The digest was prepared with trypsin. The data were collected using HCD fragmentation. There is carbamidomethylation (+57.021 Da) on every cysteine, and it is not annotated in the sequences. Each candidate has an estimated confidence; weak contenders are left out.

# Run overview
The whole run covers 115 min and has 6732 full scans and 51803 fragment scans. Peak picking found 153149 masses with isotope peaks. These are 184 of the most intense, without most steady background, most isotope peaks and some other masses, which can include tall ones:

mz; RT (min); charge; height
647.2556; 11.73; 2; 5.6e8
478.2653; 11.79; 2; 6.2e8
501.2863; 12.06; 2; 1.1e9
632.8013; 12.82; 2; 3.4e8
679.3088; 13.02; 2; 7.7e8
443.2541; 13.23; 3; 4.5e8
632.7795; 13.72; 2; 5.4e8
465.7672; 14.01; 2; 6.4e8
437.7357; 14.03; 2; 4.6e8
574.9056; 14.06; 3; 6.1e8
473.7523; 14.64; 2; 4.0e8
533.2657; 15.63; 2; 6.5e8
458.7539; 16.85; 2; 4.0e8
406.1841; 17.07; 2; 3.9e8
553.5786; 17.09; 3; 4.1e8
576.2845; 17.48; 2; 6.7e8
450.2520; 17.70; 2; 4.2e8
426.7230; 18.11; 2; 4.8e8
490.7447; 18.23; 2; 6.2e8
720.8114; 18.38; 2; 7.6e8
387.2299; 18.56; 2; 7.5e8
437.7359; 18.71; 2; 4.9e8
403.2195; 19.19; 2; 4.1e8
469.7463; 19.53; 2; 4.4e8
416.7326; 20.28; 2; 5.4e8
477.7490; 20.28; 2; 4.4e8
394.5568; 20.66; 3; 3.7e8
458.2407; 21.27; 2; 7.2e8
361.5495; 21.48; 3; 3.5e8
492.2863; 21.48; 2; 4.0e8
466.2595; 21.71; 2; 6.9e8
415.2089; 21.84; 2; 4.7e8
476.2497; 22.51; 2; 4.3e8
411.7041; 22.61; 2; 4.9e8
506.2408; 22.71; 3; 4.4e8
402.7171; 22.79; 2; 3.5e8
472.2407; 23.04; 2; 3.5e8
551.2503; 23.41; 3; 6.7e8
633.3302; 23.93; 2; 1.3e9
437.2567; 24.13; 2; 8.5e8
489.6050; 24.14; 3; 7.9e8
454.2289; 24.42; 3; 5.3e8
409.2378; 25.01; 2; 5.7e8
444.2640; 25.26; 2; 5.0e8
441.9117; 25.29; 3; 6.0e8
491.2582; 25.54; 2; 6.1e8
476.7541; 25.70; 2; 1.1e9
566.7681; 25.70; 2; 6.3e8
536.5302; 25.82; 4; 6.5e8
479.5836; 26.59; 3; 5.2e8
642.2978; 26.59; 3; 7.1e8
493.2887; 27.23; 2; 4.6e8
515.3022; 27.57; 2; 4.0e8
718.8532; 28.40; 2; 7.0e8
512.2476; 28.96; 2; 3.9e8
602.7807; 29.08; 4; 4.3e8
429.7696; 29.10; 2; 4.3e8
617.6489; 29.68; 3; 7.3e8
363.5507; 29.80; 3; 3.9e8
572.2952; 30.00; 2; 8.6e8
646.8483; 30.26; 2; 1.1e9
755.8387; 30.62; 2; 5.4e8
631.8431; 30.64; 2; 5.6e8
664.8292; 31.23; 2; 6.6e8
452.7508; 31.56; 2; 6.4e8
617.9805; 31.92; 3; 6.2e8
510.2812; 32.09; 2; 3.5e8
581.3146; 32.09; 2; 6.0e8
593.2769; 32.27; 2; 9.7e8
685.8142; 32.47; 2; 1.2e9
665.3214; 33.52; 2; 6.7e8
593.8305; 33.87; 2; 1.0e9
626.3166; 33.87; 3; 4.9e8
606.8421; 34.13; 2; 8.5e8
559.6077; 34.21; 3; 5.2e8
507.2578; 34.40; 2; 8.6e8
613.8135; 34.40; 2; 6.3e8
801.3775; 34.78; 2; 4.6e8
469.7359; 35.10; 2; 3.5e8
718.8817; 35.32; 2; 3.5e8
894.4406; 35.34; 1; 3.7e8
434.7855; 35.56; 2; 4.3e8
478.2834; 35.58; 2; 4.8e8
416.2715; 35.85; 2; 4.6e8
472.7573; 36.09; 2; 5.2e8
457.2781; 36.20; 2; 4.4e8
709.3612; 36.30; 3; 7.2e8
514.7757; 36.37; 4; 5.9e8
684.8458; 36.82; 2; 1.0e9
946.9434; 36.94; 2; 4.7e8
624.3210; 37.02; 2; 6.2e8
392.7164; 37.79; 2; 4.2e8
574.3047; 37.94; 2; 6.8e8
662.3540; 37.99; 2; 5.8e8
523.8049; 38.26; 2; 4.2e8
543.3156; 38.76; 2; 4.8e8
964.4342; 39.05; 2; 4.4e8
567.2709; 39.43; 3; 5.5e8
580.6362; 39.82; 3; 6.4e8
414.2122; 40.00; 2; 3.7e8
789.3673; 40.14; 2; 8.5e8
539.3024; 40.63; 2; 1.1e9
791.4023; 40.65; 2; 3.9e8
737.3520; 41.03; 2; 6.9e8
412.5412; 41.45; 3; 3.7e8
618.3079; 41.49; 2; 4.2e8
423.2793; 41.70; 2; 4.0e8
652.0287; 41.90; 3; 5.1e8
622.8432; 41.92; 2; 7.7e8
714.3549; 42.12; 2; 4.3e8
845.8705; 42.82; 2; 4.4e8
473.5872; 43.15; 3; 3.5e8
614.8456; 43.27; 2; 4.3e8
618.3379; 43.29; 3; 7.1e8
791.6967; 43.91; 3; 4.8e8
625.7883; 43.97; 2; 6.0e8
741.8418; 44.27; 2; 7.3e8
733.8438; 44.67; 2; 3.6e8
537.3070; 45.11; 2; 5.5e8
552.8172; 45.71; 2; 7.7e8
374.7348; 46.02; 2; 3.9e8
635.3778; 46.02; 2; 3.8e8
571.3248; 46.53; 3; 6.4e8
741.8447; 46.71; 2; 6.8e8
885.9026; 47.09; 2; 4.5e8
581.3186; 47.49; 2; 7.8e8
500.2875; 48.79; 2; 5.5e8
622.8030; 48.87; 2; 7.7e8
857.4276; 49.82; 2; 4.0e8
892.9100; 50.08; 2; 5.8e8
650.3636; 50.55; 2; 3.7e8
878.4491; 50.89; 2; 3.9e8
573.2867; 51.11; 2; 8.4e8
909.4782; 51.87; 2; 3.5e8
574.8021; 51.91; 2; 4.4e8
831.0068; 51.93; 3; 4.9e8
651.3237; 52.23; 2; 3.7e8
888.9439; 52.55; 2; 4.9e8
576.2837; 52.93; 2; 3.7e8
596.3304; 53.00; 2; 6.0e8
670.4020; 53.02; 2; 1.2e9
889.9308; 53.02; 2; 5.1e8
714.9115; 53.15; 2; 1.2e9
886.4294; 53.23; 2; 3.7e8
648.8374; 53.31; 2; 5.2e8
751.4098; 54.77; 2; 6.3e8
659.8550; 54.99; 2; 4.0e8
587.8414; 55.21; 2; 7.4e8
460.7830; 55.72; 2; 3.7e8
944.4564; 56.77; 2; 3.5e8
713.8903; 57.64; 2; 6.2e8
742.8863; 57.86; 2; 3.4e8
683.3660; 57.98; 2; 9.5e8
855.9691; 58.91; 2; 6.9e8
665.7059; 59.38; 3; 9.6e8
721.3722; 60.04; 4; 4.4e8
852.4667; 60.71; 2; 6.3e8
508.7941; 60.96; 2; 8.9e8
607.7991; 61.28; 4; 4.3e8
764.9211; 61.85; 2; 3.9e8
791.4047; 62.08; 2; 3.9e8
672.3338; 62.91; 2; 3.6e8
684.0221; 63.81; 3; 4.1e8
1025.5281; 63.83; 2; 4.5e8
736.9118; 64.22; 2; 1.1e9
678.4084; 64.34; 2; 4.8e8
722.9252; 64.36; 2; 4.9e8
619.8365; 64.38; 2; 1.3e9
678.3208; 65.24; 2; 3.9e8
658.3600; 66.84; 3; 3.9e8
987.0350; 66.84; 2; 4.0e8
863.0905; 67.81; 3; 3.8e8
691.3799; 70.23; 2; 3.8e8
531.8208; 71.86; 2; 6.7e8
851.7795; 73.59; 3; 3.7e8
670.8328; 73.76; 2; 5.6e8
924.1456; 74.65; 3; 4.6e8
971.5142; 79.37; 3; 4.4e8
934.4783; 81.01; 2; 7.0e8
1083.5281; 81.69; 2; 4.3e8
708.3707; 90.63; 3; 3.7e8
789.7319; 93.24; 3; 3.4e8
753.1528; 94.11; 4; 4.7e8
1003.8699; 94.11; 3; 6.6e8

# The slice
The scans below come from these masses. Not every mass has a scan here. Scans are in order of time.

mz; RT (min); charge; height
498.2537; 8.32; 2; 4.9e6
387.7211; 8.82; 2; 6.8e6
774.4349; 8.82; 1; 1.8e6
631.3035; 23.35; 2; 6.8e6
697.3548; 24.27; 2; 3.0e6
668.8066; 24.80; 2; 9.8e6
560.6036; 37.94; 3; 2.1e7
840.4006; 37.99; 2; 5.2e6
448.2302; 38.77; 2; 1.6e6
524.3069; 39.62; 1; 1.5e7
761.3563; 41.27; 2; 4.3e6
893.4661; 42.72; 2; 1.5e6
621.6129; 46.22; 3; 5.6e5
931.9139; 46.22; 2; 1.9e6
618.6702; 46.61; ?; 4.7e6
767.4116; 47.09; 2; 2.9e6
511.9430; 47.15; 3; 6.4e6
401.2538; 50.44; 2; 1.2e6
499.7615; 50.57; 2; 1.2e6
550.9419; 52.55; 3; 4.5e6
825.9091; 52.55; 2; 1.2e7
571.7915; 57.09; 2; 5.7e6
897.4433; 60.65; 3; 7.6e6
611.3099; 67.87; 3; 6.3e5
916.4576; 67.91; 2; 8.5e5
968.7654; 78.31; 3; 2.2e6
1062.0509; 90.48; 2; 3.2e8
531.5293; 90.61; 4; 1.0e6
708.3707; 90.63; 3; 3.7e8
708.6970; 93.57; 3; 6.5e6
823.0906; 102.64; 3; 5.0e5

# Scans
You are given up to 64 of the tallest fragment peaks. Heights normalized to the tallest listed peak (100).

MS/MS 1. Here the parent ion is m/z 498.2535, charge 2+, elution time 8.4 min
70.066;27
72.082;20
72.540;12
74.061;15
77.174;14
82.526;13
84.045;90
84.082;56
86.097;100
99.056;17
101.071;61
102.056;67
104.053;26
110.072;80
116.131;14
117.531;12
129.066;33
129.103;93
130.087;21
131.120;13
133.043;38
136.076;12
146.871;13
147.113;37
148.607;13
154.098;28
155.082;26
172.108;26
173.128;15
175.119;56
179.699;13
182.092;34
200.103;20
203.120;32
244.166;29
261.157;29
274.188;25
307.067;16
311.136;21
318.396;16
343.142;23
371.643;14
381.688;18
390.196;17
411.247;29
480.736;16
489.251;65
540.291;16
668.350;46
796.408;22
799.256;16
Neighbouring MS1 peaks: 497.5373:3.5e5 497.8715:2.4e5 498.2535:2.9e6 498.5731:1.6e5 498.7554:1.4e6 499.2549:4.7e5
Annotation: {"y1": 175.12, "y2": 274.19, "y3": 411.25, "y4": 540.29, "y5": 668.35, "y6": 796.41, "b2": 200.10, "y6-NH3^2": 390.20, "b2-H2O": 182.09, "b3-NH3": 311.14, "a1": 101.07, "a2": 172.11, "precursor-H2O^2": 489.25, "imm V": 72.08, "imm E-H2O": 84.05, "imm E": 102.06, "imm H": 110.07}
Candidate sequences:
#1 QAQQEHVR: very high

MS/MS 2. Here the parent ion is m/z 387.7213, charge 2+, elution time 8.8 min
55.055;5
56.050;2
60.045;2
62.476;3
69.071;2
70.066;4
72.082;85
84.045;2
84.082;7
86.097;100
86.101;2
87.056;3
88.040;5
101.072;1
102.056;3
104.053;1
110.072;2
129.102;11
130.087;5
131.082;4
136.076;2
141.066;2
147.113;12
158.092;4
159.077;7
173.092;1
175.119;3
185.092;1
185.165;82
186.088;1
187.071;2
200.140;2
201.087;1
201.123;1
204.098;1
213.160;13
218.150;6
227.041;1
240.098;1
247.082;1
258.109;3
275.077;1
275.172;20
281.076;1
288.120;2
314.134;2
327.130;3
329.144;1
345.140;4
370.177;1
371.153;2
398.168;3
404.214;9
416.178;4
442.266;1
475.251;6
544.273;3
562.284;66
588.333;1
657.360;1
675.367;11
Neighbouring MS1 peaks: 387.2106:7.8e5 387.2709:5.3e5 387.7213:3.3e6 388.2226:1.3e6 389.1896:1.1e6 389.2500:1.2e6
Annotation: {"y1": 147.11, "y2": 218.15, "y3": 275.17, "y4": 404.21, "y5": 475.25, "y6": 562.28, "y7": 675.37, "b2": 213.16, "y1-H2O": 129.10, "y1-NH3": 130.09, "y2-H2O": 200.14, "y2-NH3": 201.12, "y6-H2O": 544.27, "y7-H2O": 657.36, "a2": 185.17, "int SA-CO": 131.08, "int SA-H2O": 141.07, "int SA": 159.08, "int AE-CO": 173.09, "int EG": 187.07, "int AE": 201.09, "int AEG-H2O": 240.10, "int AEG": 258.11, "int SAE": 288.12, "int AEGA": 329.14, "int SAEG": 345.14, "imm S": 60.05, "imm V": 72.08, "imm E-H2O": 84.05, "imm K-NH3": 84.08, "imm L/I": 86.10, "imm E": 102.06}
Candidate sequences:
#1 VISAEGAK: high

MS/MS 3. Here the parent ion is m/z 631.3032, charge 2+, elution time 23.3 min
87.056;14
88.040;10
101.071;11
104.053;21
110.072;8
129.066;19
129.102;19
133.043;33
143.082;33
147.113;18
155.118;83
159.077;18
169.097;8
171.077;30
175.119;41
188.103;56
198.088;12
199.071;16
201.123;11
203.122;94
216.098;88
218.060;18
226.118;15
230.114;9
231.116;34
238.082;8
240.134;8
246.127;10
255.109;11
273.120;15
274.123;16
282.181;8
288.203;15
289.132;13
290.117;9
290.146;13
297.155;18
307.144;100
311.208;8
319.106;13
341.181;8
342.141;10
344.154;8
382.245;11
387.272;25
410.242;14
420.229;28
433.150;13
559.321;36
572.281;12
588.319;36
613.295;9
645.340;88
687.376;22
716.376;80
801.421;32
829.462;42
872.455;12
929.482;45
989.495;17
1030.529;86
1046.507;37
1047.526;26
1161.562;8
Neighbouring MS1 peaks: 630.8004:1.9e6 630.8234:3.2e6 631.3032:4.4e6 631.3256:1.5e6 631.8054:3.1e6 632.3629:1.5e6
Annotation: {"y1": 147.11, "y2": 307.14, "y3": 420.23, "y5": 588.32, "y6": 645.34, "y7": 716.38, "y8": 829.46, "y9": 989.50, "y10": 1046.51, "b2": 216.10, "b3": 273.12, "b4": 433.15, "y1-H2O": 129.10, "y2-H2O": 289.13, "y2-NH3": 290.12, "b2-H2O": 198.09, "b2-NH3": 199.07, "b3-H2O": 255.11, "a1": 87.06, "a2": 188.10, "int AG-CO": 101.07, "int AG": 129.07, "int TG": 159.08, "int PA": 169.10, "int GC": 218.06, "int AGP": 226.12, "int CL-CO": 246.13, "int CL": 274.12, "int PAI": 282.18, "int AGPA": 297.16, "int TGC": 319.11, "imm C(cam)": 133.04}
Candidate sequences:
#1 NTGCLAGPAICK: high
Probable second peptide in the scan: VMTGANQGDVLR, 2+, precursor 630.82. Ions: y1 175.12, b2 231.12, y2 288.20, y3 387.27, y5 559.32, y6 687.38, y7 801.42, y8 872.46, y9 929.48, y10 1030.53, y11 1161.56

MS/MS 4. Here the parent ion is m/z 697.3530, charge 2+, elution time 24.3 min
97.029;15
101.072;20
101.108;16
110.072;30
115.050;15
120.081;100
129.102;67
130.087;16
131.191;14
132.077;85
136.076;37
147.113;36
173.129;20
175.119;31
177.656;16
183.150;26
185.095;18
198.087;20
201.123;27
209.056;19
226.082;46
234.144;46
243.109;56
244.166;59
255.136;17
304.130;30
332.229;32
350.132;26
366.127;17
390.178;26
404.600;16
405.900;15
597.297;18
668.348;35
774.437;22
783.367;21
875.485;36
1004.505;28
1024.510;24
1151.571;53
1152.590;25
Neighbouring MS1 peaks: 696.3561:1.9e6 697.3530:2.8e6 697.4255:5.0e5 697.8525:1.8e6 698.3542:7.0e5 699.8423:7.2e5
Annotation: {"y1": 147.11, "y3": 332.23, "y7": 774.44, "y8": 875.49, "b2": 243.11, "b3": 390.18, "y1-H2O": 129.10, "y1-NH3": 130.09, "b2-NH3": 226.08, "imm Q": 101.07, "imm K": 101.11, "imm F": 120.08}
Candidate sequences:
#1 NQFETVEVDGKK: very high

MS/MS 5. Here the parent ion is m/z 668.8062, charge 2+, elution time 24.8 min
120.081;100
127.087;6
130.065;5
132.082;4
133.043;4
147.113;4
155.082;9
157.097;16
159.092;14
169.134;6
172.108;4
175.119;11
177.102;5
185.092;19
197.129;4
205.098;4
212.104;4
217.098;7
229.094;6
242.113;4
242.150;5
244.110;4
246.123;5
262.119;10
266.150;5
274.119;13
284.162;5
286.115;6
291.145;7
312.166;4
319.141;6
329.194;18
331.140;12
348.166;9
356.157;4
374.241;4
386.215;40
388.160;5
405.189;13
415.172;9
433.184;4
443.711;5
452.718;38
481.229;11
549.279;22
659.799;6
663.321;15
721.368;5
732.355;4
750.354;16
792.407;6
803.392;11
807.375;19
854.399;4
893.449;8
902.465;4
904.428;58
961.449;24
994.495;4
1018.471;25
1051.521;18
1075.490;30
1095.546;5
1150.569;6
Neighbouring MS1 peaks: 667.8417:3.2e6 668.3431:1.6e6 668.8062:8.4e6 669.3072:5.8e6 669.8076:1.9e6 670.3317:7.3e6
Annotation: {"y1": 175.12, "y3": 329.19, "y4": 386.22, "y5": 549.28, "y6": 663.32, "y7": 750.35, "y8": 807.38, "y9": 904.43, "y9^2": 452.72, "y10": 961.45, "y10^2": 481.23, "y11": 1018.47, "y12": 1075.49, "b3": 262.12, "b4": 319.14, "b6": 433.18, "y3-NH3": 312.17, "y9-H2O^2": 443.71, "b3-H2O": 244.11, "b6-H2O": 415.17, "a4": 291.15, "a6": 405.19, "precursor-H2O^2": 659.80, "int GP-CO": 127.09, "int GP": 155.08, "int GF-CO": 177.10, "int GF": 205.10, "int GGP": 212.10, "int PGS": 242.11, "int PGSN": 356.16, "imm F": 120.08}
Candidate sequences:
#1 GGFGGGPGSNYGPGR: very high

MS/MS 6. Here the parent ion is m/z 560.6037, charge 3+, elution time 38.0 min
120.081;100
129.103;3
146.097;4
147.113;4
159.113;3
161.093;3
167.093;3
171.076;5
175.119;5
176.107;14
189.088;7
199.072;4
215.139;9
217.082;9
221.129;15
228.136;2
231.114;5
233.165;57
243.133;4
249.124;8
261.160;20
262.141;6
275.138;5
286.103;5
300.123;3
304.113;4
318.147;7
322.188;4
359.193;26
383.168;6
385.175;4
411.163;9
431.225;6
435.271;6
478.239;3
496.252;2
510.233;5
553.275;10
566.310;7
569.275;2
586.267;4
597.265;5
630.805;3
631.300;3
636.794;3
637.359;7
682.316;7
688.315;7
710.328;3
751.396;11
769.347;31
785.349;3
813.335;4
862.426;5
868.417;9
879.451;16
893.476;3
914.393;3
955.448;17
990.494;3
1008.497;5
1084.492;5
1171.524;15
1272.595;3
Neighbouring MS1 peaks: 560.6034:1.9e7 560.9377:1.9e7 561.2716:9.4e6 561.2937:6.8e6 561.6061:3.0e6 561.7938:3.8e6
Annotation: {"y1": 147.11, "y2": 262.14, "y3": 359.19, "y4": 496.25, "y5": 553.28, "y6": 682.32, "y7": 769.35, "y7^2": 385.18, "y8": 868.42, "y9": 955.45, "y10": 1084.49, "y11": 1171.52, "y11^2": 586.27, "y12^2": 636.79, "y13^2": 710.33, "b2": 261.16, "y1-H2O": 129.10, "y4-H2O": 478.24, "a2": 233.17, "int TS-CO": 161.09, "int TS-H2O": 171.08, "int TS": 189.09, "int SE-H2O": 199.07, "int SE": 217.08, "int FT-CO": 221.13, "int FT-H2O": 231.11, "int FT": 249.12, "int SES-H2O": 286.10, "int SES": 304.11, "int SEGH": 411.16, "imm F": 120.08}
Candidate sequences:
#1 FLFTSESVSEGHPDK: very high

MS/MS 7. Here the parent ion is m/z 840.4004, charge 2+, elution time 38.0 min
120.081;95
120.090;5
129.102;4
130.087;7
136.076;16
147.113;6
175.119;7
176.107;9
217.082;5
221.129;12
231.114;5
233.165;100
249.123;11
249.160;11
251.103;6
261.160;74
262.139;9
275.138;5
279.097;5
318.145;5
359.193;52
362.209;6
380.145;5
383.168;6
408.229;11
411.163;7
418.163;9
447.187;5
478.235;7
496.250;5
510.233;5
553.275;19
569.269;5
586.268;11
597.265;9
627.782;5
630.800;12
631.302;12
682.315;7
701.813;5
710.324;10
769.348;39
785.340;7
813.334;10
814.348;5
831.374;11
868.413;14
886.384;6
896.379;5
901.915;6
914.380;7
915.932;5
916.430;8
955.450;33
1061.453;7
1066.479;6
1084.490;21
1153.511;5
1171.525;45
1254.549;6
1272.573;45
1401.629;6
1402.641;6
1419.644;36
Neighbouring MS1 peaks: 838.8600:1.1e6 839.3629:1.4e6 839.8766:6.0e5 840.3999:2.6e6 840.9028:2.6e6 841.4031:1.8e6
Same neutral mass as scan 6, at another charge and at about the same time. Recurring here: scan 6's y6, y7, y8, y9, y10, y11, y11^2 and y13^2.
Annotation: {"y1": 147.11, "y2": 262.14, "y3": 359.19, "y4": 496.25, "y5": 553.28, "y6": 682.32, "y7": 769.35, "y8": 868.41, "y9": 955.45, "y9^2": 478.24, "y10": 1084.49, "y11": 1171.53, "y11^2": 586.27, "y12": 1272.57, "y13": 1419.64, "y13^2": 710.32, "b2": 261.16, "b3": 408.23, "y1-H2O": 129.10, "y1-NH3": 130.09, "y10-H2O": 1066.48, "y11-H2O": 1153.51, "y12-H2O": 1254.55, "y12-H2O^2": 627.78, "y13-H2O": 1401.63, "y13-NH3^2": 701.81, "a2": 233.17, "int SE": 217.08, "int FT-CO": 221.13, "int FT-H2O": 231.11, "int FT": 249.12, "int LFT": 362.21, "int SEGH": 411.16, "imm F": 120.08, "y13-H2O+i": 1402.64}
Candidate sequences:
#1 FLFTSESVSEGHPDK: very high

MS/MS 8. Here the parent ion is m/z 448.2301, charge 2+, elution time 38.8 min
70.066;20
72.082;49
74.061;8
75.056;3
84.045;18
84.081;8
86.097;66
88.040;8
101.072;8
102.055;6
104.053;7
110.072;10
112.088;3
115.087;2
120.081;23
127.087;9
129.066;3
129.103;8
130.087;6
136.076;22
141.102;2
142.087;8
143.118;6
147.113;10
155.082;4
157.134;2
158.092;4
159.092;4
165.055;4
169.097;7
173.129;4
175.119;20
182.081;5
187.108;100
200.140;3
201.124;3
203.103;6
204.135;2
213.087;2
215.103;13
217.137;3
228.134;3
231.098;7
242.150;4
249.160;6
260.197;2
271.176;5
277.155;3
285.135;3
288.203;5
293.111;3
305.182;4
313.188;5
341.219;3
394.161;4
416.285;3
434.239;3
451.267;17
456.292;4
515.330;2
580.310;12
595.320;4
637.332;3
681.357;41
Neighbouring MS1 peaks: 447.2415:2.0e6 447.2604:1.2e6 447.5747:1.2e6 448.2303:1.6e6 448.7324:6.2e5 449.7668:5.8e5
Annotation: {"y1": 175.12, "y2": 288.20, "y3": 451.27, "y4": 580.31, "y5": 681.36, "b2": 215.10, "y1-NH3": 158.09, "y2-NH3": 271.18, "y3-NH3": 434.24, "a1": 88.04, "a2": 187.11, "int VT-CO": 173.13, "int VT": 201.12, "int TE-CO": 203.10, "int TE-H2O": 213.09, "int TE": 231.10, "int YL-CO": 249.16, "int YL": 277.16, "int EY": 293.11, "int TEY": 394.16, "imm V": 72.08, "imm T": 74.06, "imm E-H2O": 84.05, "imm L/I": 86.10, "imm E": 102.06, "imm R-NH3": 112.09, "imm Y": 136.08}
Candidate sequences:
#1 DVTEYLR: very high

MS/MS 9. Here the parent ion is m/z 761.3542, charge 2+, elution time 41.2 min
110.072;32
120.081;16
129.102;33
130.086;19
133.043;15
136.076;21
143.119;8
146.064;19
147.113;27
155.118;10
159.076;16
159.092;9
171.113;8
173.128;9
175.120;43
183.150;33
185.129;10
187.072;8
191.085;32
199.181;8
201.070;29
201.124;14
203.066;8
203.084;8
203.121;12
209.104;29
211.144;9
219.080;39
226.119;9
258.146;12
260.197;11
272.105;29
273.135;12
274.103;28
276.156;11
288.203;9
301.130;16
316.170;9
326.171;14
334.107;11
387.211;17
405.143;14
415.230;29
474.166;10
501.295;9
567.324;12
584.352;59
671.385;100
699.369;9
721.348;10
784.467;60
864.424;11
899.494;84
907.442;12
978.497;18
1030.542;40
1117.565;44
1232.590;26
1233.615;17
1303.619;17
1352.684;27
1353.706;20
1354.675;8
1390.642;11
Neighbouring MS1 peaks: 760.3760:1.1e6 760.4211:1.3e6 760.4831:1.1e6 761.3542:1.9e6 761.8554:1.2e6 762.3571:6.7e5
Annotation: {"y1": 175.12, "y2": 288.20, "y5": 584.35, "y6": 671.39, "y7": 784.47, "y8": 899.49, "y9": 1030.54, "y10": 1117.57, "y11": 1232.59, "y12": 1303.62, "b2": 219.08, "b4": 405.14, "y5-NH3": 567.32, "b2-H2O": 201.07, "b3-H2O": 272.11, "b5-H2O": 474.17, "a2": 191.09, "int SA": 159.08, "int IS-CO": 173.13, "int AI": 185.13, "int AD": 187.07, "int IS": 201.12, "int DS": 203.07, "int PQ": 226.12, "int SAD": 274.10, "int DSM": 334.11}
Candidate sequences:
#1 MSADSMDISPQAIR: very high

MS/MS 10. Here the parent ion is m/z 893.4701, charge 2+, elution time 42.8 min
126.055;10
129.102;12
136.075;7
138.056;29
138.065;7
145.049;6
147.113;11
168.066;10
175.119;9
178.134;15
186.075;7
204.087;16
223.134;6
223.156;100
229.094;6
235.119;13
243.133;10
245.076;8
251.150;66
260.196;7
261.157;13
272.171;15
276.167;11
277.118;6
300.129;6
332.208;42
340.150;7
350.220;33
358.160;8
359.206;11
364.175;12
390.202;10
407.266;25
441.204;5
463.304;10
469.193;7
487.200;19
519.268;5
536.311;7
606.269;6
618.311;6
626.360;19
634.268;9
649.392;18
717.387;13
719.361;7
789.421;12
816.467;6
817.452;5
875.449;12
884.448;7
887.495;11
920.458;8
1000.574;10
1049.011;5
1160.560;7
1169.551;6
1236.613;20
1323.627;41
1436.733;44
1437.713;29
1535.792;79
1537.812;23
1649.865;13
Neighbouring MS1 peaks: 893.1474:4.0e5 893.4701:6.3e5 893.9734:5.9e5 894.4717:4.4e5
Annotation: {"y1": 175.12, "y3": 359.21, "y6": 626.36, "y7": 789.42, "y8": 920.46, "y12": 1236.61, "y13": 1323.63, "y14": 1436.73, "y15": 1535.79, "b2": 251.15, "b3": 350.22, "b4": 463.30, "b11": 1160.56, "b3-H2O": 332.21, "a2": 223.16, "precursor-H2O^2": 884.45, "imm Y": 136.08}
Candidate sequences:
#1 HIVLSGGTTMYPGLPSR: very high

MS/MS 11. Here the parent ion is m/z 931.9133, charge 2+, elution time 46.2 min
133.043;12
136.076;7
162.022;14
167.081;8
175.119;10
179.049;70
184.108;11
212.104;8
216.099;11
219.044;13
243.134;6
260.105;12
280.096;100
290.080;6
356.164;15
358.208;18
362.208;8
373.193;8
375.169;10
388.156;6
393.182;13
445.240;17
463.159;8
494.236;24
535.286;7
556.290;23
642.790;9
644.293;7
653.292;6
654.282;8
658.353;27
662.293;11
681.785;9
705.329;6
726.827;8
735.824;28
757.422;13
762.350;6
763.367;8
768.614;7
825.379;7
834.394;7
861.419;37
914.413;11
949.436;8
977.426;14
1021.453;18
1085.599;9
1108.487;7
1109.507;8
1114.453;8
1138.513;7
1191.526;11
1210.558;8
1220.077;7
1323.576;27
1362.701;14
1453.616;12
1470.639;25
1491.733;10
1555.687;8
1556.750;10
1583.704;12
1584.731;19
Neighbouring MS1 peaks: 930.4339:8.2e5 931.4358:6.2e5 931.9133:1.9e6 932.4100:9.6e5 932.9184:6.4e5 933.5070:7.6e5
Annotation: {"y1": 179.05, "y2": 280.10, "y3": 393.18, "y5": 654.28, "b5": 494.24, "b7": 705.33, "b8": 762.35, "b9": 861.42, "b10": 1021.45, "b11": 1108.49, "b13": 1323.58, "b13^2": 662.29, "b14": 1470.64, "b14^2": 735.82, "b15": 1583.70, "y3-H2O": 375.17, "b12-H2O": 1191.53, "b13-H2O^2": 653.29, "b14-NH3": 1453.62, "b14-H2O^2": 726.83, "a3": 216.10, "int PN-CO": 184.11, "int PN": 212.10, "int VC": 260.11, "int FLT": 362.21, "int CSTN": 463.16, "imm C(cam)": 133.04}
Candidate sequences:
#1 ADGIHPNGVCSTNFLTC: very high

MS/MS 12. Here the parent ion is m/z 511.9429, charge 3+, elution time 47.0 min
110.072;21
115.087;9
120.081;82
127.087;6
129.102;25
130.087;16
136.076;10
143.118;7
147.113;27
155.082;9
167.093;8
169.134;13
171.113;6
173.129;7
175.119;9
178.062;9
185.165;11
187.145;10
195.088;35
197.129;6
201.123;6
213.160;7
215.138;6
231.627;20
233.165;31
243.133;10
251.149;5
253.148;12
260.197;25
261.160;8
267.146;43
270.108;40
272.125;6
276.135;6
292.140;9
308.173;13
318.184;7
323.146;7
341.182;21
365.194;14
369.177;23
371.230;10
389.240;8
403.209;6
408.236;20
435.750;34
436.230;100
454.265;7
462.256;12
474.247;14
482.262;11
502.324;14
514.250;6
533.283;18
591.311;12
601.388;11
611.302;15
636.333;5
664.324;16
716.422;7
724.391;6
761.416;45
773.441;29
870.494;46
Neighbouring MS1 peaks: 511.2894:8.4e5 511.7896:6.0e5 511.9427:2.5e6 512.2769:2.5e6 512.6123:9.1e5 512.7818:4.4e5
Annotation: {"y1": 147.11, "y2": 260.20, "y3": 389.24, "y4": 502.32, "y5": 601.39, "y6": 716.42, "y7": 773.44, "y8": 870.49, "y8^2": 435.75, "b2": 195.09, "b3": 308.17, "b4": 365.19, "b5": 436.23, "b6": 533.28, "b6^2": 267.15, "b7": 664.32, "y1-H2O": 129.10, "y1-NH3": 130.09, "y3-H2O": 371.23, "a2": 167.09, "a5": 408.24, "a7": 636.33, "int PG-CO": 127.09, "int IG-CO": 143.12, "int PG": 155.08, "int IG": 171.11, "int VL-CO": 185.17, "int VL": 213.16, "int LE-CO": 215.14, "int LE": 243.13, "int HI": 251.15, "int PGD": 270.11, "int GDV": 272.13, "int PGDV": 369.18, "int PGDVL": 482.26, "int PGDVLE": 611.30, "imm H": 110.07}
Candidate sequences:
#1 GHIGAPMPGDVLELK: very high

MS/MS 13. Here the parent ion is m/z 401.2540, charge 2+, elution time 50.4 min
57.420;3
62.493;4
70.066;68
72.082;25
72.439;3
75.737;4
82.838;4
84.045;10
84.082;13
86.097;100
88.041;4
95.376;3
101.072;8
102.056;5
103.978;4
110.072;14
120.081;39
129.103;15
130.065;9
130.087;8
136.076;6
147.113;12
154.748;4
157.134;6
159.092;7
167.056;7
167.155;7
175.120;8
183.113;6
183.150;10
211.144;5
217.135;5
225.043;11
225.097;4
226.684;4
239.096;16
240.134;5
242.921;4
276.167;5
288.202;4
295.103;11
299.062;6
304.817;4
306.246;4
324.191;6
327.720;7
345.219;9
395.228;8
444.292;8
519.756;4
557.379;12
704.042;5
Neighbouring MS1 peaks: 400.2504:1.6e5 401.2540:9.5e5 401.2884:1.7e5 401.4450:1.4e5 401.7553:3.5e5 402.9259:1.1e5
Annotation: no ion series assigned
Candidate sequences: none found

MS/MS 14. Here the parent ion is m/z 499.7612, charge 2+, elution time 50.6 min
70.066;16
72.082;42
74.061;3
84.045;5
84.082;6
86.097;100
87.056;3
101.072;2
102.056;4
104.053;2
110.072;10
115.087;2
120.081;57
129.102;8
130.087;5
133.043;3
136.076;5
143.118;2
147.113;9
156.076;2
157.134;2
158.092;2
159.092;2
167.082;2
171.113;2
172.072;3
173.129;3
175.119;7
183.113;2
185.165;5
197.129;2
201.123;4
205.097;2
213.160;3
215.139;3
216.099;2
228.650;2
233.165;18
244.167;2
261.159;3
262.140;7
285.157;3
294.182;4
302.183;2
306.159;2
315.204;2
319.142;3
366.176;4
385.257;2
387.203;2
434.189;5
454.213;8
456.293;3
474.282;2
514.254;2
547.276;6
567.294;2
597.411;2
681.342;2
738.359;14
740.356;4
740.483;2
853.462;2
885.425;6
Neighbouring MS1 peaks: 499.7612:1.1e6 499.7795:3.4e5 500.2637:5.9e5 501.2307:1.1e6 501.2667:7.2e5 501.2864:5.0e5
Annotation: {"y1": 147.11, "y2": 294.18, "y3": 454.21, "y4": 567.29, "y5": 681.34, "y6": 738.36, "y7": 885.43, "b2": 261.16, "y1-H2O": 129.10, "y1-NH3": 130.09, "a2": 233.17, "int GN": 172.07, "int FG": 205.10, "int GNL": 285.16, "int FGN": 319.14, "imm K-NH3": 84.08, "imm L/I": 86.10, "imm N": 87.06, "imm F": 120.08, "imm C(cam)": 133.04}
Candidate sequences:
#1 LFGNLCFK: very high

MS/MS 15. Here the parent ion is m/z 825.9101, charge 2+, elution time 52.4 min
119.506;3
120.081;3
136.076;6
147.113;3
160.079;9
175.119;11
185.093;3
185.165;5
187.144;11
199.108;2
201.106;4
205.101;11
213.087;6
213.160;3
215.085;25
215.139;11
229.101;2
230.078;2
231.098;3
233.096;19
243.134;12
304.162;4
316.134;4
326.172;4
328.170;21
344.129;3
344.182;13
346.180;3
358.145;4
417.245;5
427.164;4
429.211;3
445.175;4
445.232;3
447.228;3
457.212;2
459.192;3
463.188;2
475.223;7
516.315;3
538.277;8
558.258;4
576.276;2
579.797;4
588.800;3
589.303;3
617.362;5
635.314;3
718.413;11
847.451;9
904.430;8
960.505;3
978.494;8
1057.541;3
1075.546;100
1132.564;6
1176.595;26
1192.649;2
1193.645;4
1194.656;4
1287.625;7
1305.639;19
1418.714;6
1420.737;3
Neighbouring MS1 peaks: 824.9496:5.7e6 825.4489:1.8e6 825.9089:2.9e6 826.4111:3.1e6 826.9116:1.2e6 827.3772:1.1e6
Annotation: {"y1": 175.12, "y2": 304.16, "y3": 417.25, "y4": 516.32, "y5": 617.36, "y6": 718.41, "y7": 847.45, "y8": 978.49, "y9": 1075.55, "y9^2": 538.28, "y10": 1176.60, "y10^2": 588.80, "y11": 1305.64, "y12": 1418.71, "b2": 233.10, "b3": 346.18, "b4": 475.22, "b5": 576.28, "y9-H2O": 1057.54, "y10-H2O^2": 579.80, "y11-H2O": 1287.63, "b2-H2O": 215.09, "b3-H2O": 328.17, "b4-H2O": 457.21, "b5-H2O": 558.26, "a2": 205.10, "a4": 447.23, "int VL-CO": 185.17, "int TI-CO": 187.14, "int TP": 199.11, "int PM-CO": 201.11, "int ET-H2O": 213.09, "int VL": 213.16, "int TI": 215.14, "int PM": 229.10, "int ET": 231.10, "int IE": 243.13, "int TIE-H2O": 326.17, "int TIE": 344.18, "int PME": 358.15, "int TIET": 445.23, "int ETPM": 459.19, "int METT": 463.19, "y10^2+i": 589.30}
Candidate sequences:
#1 MTIETPMETTVLER: very high

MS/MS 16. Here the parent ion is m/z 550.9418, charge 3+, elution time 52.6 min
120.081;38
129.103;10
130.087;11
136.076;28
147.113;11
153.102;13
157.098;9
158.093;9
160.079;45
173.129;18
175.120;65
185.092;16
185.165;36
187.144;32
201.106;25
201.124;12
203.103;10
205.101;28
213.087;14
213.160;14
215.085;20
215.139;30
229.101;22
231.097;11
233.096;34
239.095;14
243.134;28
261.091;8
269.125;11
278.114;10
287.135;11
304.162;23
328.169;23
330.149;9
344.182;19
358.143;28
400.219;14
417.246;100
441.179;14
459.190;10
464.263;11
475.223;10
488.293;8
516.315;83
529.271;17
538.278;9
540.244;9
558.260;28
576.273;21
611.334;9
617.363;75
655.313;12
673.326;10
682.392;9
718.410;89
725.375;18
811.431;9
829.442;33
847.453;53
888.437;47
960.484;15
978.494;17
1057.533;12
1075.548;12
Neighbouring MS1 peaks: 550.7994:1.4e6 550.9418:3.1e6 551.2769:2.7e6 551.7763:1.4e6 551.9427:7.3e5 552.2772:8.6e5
The same neutral mass as scan 15, in a different charge state and at about the same time. Recurring here: scan 15's y3, y4, y5, y6, y7, y8, y9 and y9^2.
Annotation: {"y1": 175.12, "y2": 304.16, "y3": 417.25, "y4": 516.32, "y5": 617.36, "y6": 718.41, "y7": 847.45, "y8": 978.49, "y9": 1075.55, "y9^2": 538.28, "b2": 233.10, "b4": 475.22, "b5": 576.27, "b6": 673.33, "y1-NH3": 158.09, "y2-NH3": 287.14, "y3-NH3": 400.22, "y7-H2O": 829.44, "y8-H2O": 960.48, "y9-H2O": 1057.53, "y9-H2O^2": 529.27, "b2-H2O": 215.09, "b3-H2O": 328.17, "b5-H2O": 558.26, "b6-H2O": 655.31, "a2": 205.10, "int TV-CO": 173.13, "int TT-H2O": 185.09, "int VL-CO": 185.17, "int TI-CO": 187.14, "int PM-CO": 201.11, "int TV": 201.12, "int TT": 203.10, "int ET-H2O": 213.09, "int VL": 213.16, "int TI": 215.14, "int PM": 229.10, "int ET": 231.10, "int IE": 243.13, "int ME": 261.09, "int TPM": 330.15, "int TIE": 344.18, "int PME": 358.14, "int ETPM": 459.19}
Candidate sequences:
#1 MTIETPMETTVLER: very high

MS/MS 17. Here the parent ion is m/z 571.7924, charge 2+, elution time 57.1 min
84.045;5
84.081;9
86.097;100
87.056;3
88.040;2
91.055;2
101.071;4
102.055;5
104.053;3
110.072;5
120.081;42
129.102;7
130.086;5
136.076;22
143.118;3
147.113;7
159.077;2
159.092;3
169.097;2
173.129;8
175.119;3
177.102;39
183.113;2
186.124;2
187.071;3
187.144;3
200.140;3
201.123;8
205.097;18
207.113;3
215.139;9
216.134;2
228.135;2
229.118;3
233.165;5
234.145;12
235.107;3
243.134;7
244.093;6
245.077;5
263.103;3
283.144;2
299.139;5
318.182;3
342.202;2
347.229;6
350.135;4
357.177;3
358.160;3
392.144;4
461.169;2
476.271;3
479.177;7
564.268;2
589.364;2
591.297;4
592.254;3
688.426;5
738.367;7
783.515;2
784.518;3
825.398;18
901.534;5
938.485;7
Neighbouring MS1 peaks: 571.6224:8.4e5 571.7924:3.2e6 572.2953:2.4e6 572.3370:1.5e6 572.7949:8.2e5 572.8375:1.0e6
Annotation: {"y1": 147.11, "y2": 234.15, "y3": 347.23, "y4": 476.27, "y5": 591.30, "y6": 738.37, "y7": 825.40, "y8": 938.49, "b2": 205.10, "b3": 318.18, "y1-H2O": 129.10, "y1-NH3": 130.09, "y2-H2O": 216.13, "a2": 177.10, "int LS-CO": 173.13, "int LS-H2O": 183.11, "int LS": 201.12, "int SF-CO": 207.11, "int EI-CO": 215.14, "int SF": 235.11, "int EI": 243.13, "int DE": 245.08, "int FD": 263.10, "int SFD": 350.14, "int DEI": 358.16, "int FDE": 392.14, "int SFDE": 479.18, "imm E-H2O": 84.05, "imm K-NH3": 84.08, "imm L/I": 86.10, "imm D": 88.04, "imm E": 102.06, "imm F": 120.08}
Candidate sequences:
#1 GFLSFDEISK: very high

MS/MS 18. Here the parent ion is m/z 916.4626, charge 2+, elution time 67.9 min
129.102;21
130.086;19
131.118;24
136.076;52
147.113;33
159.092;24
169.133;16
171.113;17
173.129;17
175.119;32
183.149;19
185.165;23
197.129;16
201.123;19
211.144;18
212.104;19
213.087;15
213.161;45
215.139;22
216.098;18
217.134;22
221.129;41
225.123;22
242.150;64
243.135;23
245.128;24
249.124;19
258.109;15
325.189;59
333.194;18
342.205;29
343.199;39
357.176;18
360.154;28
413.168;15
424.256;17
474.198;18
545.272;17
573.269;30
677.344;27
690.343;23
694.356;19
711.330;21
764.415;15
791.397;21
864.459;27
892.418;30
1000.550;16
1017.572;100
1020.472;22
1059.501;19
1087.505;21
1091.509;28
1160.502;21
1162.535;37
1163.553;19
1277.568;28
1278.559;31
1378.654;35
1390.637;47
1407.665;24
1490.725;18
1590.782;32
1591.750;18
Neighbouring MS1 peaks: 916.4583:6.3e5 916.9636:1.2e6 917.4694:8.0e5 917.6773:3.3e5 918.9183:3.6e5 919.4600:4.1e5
Annotation: {"y1": 147.11, "y2": 333.19, "y5": 690.34, "y7": 892.42, "y8": 1020.47, "y9": 1091.51, "y10": 1162.54, "y11": 1277.57, "y12": 1390.64, "y14": 1590.78, "b2": 242.15, "b3": 343.20, "y1-H2O": 129.10, "y1-NH3": 130.09, "y10-NH3^2": 573.27, "b2-NH3": 225.12, "b3-H2O": 325.19, "b4-H2O": 424.26, "int DAA": 258.11, "imm W": 159.09}
Candidate sequences:
#1 LQTVLDAAQSDLDEWK: very high

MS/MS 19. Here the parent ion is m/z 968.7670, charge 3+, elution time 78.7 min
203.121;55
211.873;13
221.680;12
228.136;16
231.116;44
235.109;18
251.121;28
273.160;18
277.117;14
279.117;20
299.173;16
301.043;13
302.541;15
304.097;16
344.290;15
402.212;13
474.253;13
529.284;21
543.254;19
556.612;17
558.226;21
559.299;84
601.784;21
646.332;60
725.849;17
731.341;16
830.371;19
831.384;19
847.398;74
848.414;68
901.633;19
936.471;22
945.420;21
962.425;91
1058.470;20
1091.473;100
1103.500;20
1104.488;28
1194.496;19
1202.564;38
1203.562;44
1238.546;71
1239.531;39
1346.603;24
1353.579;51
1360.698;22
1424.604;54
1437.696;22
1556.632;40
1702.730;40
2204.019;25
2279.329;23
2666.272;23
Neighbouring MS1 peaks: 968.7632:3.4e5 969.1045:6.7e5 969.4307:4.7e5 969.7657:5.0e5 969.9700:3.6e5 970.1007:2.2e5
Annotation: {"y4": 559.30, "y5": 646.33, "y7": 847.40, "y8": 962.43, "y9": 1091.47, "y10": 1238.55, "y11": 1353.58, "y12": 1424.60, "y14": 1702.73, "b2": 231.12, "b5": 529.28, "b11": 1103.50, "b12": 1202.56, "y7-NH3": 830.37, "y8-NH3": 945.42, "a2": 203.12, "int IN": 228.14, "int FM-CO": 251.12, "int FE": 277.12, "int FM": 279.12, "int INA": 299.17, "b12+i": 1203.56}
Candidate sequences:
#1 MVINAMNSGANVFMADFEDSNSPTWR: high

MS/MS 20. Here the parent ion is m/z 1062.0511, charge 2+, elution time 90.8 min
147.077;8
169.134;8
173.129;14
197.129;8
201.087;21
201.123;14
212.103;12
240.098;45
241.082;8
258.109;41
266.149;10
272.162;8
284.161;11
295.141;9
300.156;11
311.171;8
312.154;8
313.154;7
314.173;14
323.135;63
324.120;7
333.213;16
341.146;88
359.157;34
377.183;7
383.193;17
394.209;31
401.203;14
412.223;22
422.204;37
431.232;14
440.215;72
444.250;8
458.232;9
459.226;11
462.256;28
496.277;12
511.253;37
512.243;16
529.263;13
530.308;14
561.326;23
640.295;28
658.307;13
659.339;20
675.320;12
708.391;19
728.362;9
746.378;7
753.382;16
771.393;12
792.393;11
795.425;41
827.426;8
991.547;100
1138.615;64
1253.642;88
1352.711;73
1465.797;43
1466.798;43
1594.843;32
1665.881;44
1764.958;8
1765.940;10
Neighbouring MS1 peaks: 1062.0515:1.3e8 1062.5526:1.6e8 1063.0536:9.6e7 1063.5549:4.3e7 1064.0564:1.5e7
Annotation: {"y3": 333.21, "y4": 462.26, "y5": 561.33, "y6": 708.39, "y7": 795.43, "y9": 991.55, "y9^2": 496.28, "y10": 1138.62, "y11": 1253.64, "y12": 1352.71, "y13": 1465.80, "y14": 1594.84, "y15": 1665.88, "y16": 1764.96, "b2": 258.11, "b3": 359.16, "b5": 529.26, "b6": 658.31, "b7": 771.39, "y4-H2O": 444.25, "b2-H2O": 240.10, "b2-NH3": 241.08, "b3-H2O": 341.15, "b4-H2O": 440.22, "b5-H2O": 511.25, "b6-H2O": 640.30, "b7-H2O": 753.38, "int PV-CO": 169.13, "int TV-CO": 173.13, "int PV": 197.13, "int AE": 201.09, "int TV": 201.12, "int PVS-H2O": 266.15, "int TVA": 272.16, "int PVS": 284.16, "int VAE": 300.16, "int AEL": 314.17, "int TVAE": 401.20, "int FPVS": 431.23, "int VDFP": 459.23, "int PVSFVE": 659.34, "y13+i": 1466.80}
Candidate sequences:
#1 EQTVAELVDFPVSFVESVK: very high

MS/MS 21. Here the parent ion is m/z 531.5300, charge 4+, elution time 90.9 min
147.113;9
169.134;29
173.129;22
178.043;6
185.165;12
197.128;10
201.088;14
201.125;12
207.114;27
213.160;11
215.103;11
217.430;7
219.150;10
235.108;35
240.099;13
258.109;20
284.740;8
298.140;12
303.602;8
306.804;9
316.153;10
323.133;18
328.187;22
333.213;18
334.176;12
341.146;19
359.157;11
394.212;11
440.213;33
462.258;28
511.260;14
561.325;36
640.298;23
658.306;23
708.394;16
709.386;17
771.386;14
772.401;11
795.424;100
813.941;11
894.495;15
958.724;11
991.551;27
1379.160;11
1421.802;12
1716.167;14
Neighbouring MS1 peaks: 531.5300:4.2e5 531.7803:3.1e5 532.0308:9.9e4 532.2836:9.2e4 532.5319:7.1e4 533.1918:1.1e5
The same neutral mass as scan 20, at another charge and at about the same time. The peaks in common include that scan's b6, b7, y3, y4, y5, y6, y7 and y9.
Annotation: {"y1": 147.11, "y3": 333.21, "y4": 462.26, "y5": 561.33, "y6": 708.39, "y7": 795.42, "y8": 894.50, "y9": 991.55, "b2": 258.11, "b3": 359.16, "b6": 658.31, "b7": 771.39, "b2-H2O": 240.10, "b3-H2O": 341.15, "b4-H2O": 440.21, "b6-H2O": 640.30, "int PV-CO": 169.13, "int TV-CO": 173.13, "int LV-CO": 185.17, "int PV": 197.13, "int AE": 201.09, "int TV": 201.13, "int SF-CO": 207.11, "int LV": 213.16, "int VD": 215.10, "int SF": 235.11, "int VES-H2O": 298.14, "int VES": 316.15, "int LVD": 328.19, "int VSF": 334.18}
Candidate sequences:
#1 EQTVAELVDFPVSFVESVK: very high

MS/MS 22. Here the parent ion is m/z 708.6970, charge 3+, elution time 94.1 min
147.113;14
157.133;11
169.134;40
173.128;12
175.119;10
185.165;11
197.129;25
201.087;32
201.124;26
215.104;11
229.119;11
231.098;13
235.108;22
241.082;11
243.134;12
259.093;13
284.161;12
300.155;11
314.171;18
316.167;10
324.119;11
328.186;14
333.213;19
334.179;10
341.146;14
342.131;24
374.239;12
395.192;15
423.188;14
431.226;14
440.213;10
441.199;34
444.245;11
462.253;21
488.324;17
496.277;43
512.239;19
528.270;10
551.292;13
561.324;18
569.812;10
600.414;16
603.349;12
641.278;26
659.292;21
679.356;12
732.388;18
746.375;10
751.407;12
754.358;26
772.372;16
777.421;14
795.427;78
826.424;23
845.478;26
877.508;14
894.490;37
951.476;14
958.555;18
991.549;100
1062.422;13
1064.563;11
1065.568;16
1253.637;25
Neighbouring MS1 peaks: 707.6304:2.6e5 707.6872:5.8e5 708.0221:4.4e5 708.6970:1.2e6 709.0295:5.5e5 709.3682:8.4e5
Against scan 21, the neutral mass is about 0.98 Da heavier. Recurring here: scan 21's y1, y3, y4, y5, y7, y8 and y9. Shifted by that mass: that scan's b2 to 259.09, b6 to 659.29, b7 to 772.37.
Annotation: {"y1": 147.11, "y3": 333.21, "y4": 462.25, "y5": 561.32, "y7": 795.43, "y8": 894.49, "y9": 991.55, "y9^2": 496.28, "y10^2": 569.81, "y11": 1253.64, "b2": 259.09, "b6": 659.29, "b7": 772.37, "y4-H2O": 444.25, "y7-H2O": 777.42, "b2-H2O": 241.08, "b3-H2O": 342.13, "b4-H2O": 441.20, "b5-H2O": 512.24, "b6-H2O": 641.28, "b7-H2O": 754.36, "a2": 231.10, "int PV-CO": 169.13, "int TV-CO": 173.13, "int PV": 197.13, "int AE": 201.09, "int TV": 201.12, "int VD": 215.10, "int VE": 229.12, "int SF": 235.11, "int EL": 243.13, "int PVS": 284.16, "int VAE": 300.16, "int AEL": 314.17, "int VSF-H2O": 316.17, "int LVD": 328.19, "int VSF": 334.18, "int FPVS": 431.23}
Candidate sequences:
#1 EQ(+0.98)TVAELVDFPVSFVESVK: high

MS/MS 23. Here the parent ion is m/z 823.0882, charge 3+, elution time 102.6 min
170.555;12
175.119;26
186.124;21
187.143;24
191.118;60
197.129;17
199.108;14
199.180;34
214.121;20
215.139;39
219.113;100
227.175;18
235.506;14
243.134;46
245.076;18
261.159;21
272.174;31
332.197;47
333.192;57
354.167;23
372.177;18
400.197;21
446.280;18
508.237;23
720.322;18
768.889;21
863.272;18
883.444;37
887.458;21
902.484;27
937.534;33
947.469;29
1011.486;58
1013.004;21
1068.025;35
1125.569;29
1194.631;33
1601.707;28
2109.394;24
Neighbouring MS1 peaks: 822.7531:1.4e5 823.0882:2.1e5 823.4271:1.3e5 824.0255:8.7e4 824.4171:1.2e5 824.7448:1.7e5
Annotation: {"y2": 333.19, "y3": 446.28, "y16^2": 1011.49, "y17^2": 1068.03, "b2": 219.11, "b3": 332.20, "a2": 191.12, "int LEE-H2O": 354.17, "int LEE": 372.18}
Candidate sequences:
#1 FAILEELDENVKDELFDLWK via the M+1 peak: moderate

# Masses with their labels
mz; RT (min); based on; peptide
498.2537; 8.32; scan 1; QAQQEHVR
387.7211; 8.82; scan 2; VISAEGAK
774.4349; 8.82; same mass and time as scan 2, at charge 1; VISAEGAK
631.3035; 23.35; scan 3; NTGCLAGPAICK
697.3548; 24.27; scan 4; NQFETVEVDGKK
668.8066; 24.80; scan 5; GGFGGGPGSNYGPGR
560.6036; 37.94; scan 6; FLFTSESVSEGHPDK
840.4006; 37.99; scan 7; FLFTSESVSEGHPDK
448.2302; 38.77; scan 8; DVTEYLR
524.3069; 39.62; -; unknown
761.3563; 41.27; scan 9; MSADSMDISPQAIR
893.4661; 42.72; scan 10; HIVLSGGTTMYPGLPSR
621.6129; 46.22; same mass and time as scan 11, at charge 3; ADGIHPNGVCSTNFLTC
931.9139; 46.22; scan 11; ADGIHPNGVCSTNFLTC
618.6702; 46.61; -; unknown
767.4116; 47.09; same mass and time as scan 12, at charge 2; GHIGAPMPGDVLELK
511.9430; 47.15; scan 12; GHIGAPMPGDVLELK
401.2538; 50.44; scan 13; unknown
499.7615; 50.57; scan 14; LFGNLCFK
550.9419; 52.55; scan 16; MTIETPMETTVLER
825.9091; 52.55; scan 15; MTIETPMETTVLER
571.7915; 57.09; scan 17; GFLSFDEISK
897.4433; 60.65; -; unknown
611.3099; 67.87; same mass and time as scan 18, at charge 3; LQTVLDAAQSDLDEWK
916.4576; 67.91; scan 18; LQTVLDAAQSDLDEWK
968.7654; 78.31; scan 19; MVINAMNSGANVFMADFEDSNSPTWR
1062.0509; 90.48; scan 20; EQTVAELVDFPVSFVESVK
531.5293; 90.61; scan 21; EQTVAELVDFPVSFVESVK
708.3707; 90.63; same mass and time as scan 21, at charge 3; EQTVAELVDFPVSFVESVK
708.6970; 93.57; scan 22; EQ(+0.98)TVAELVDFPVSFVESVK
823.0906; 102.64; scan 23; FAILEELDENVKDELFDLWK via the M+1 peak (uncertain)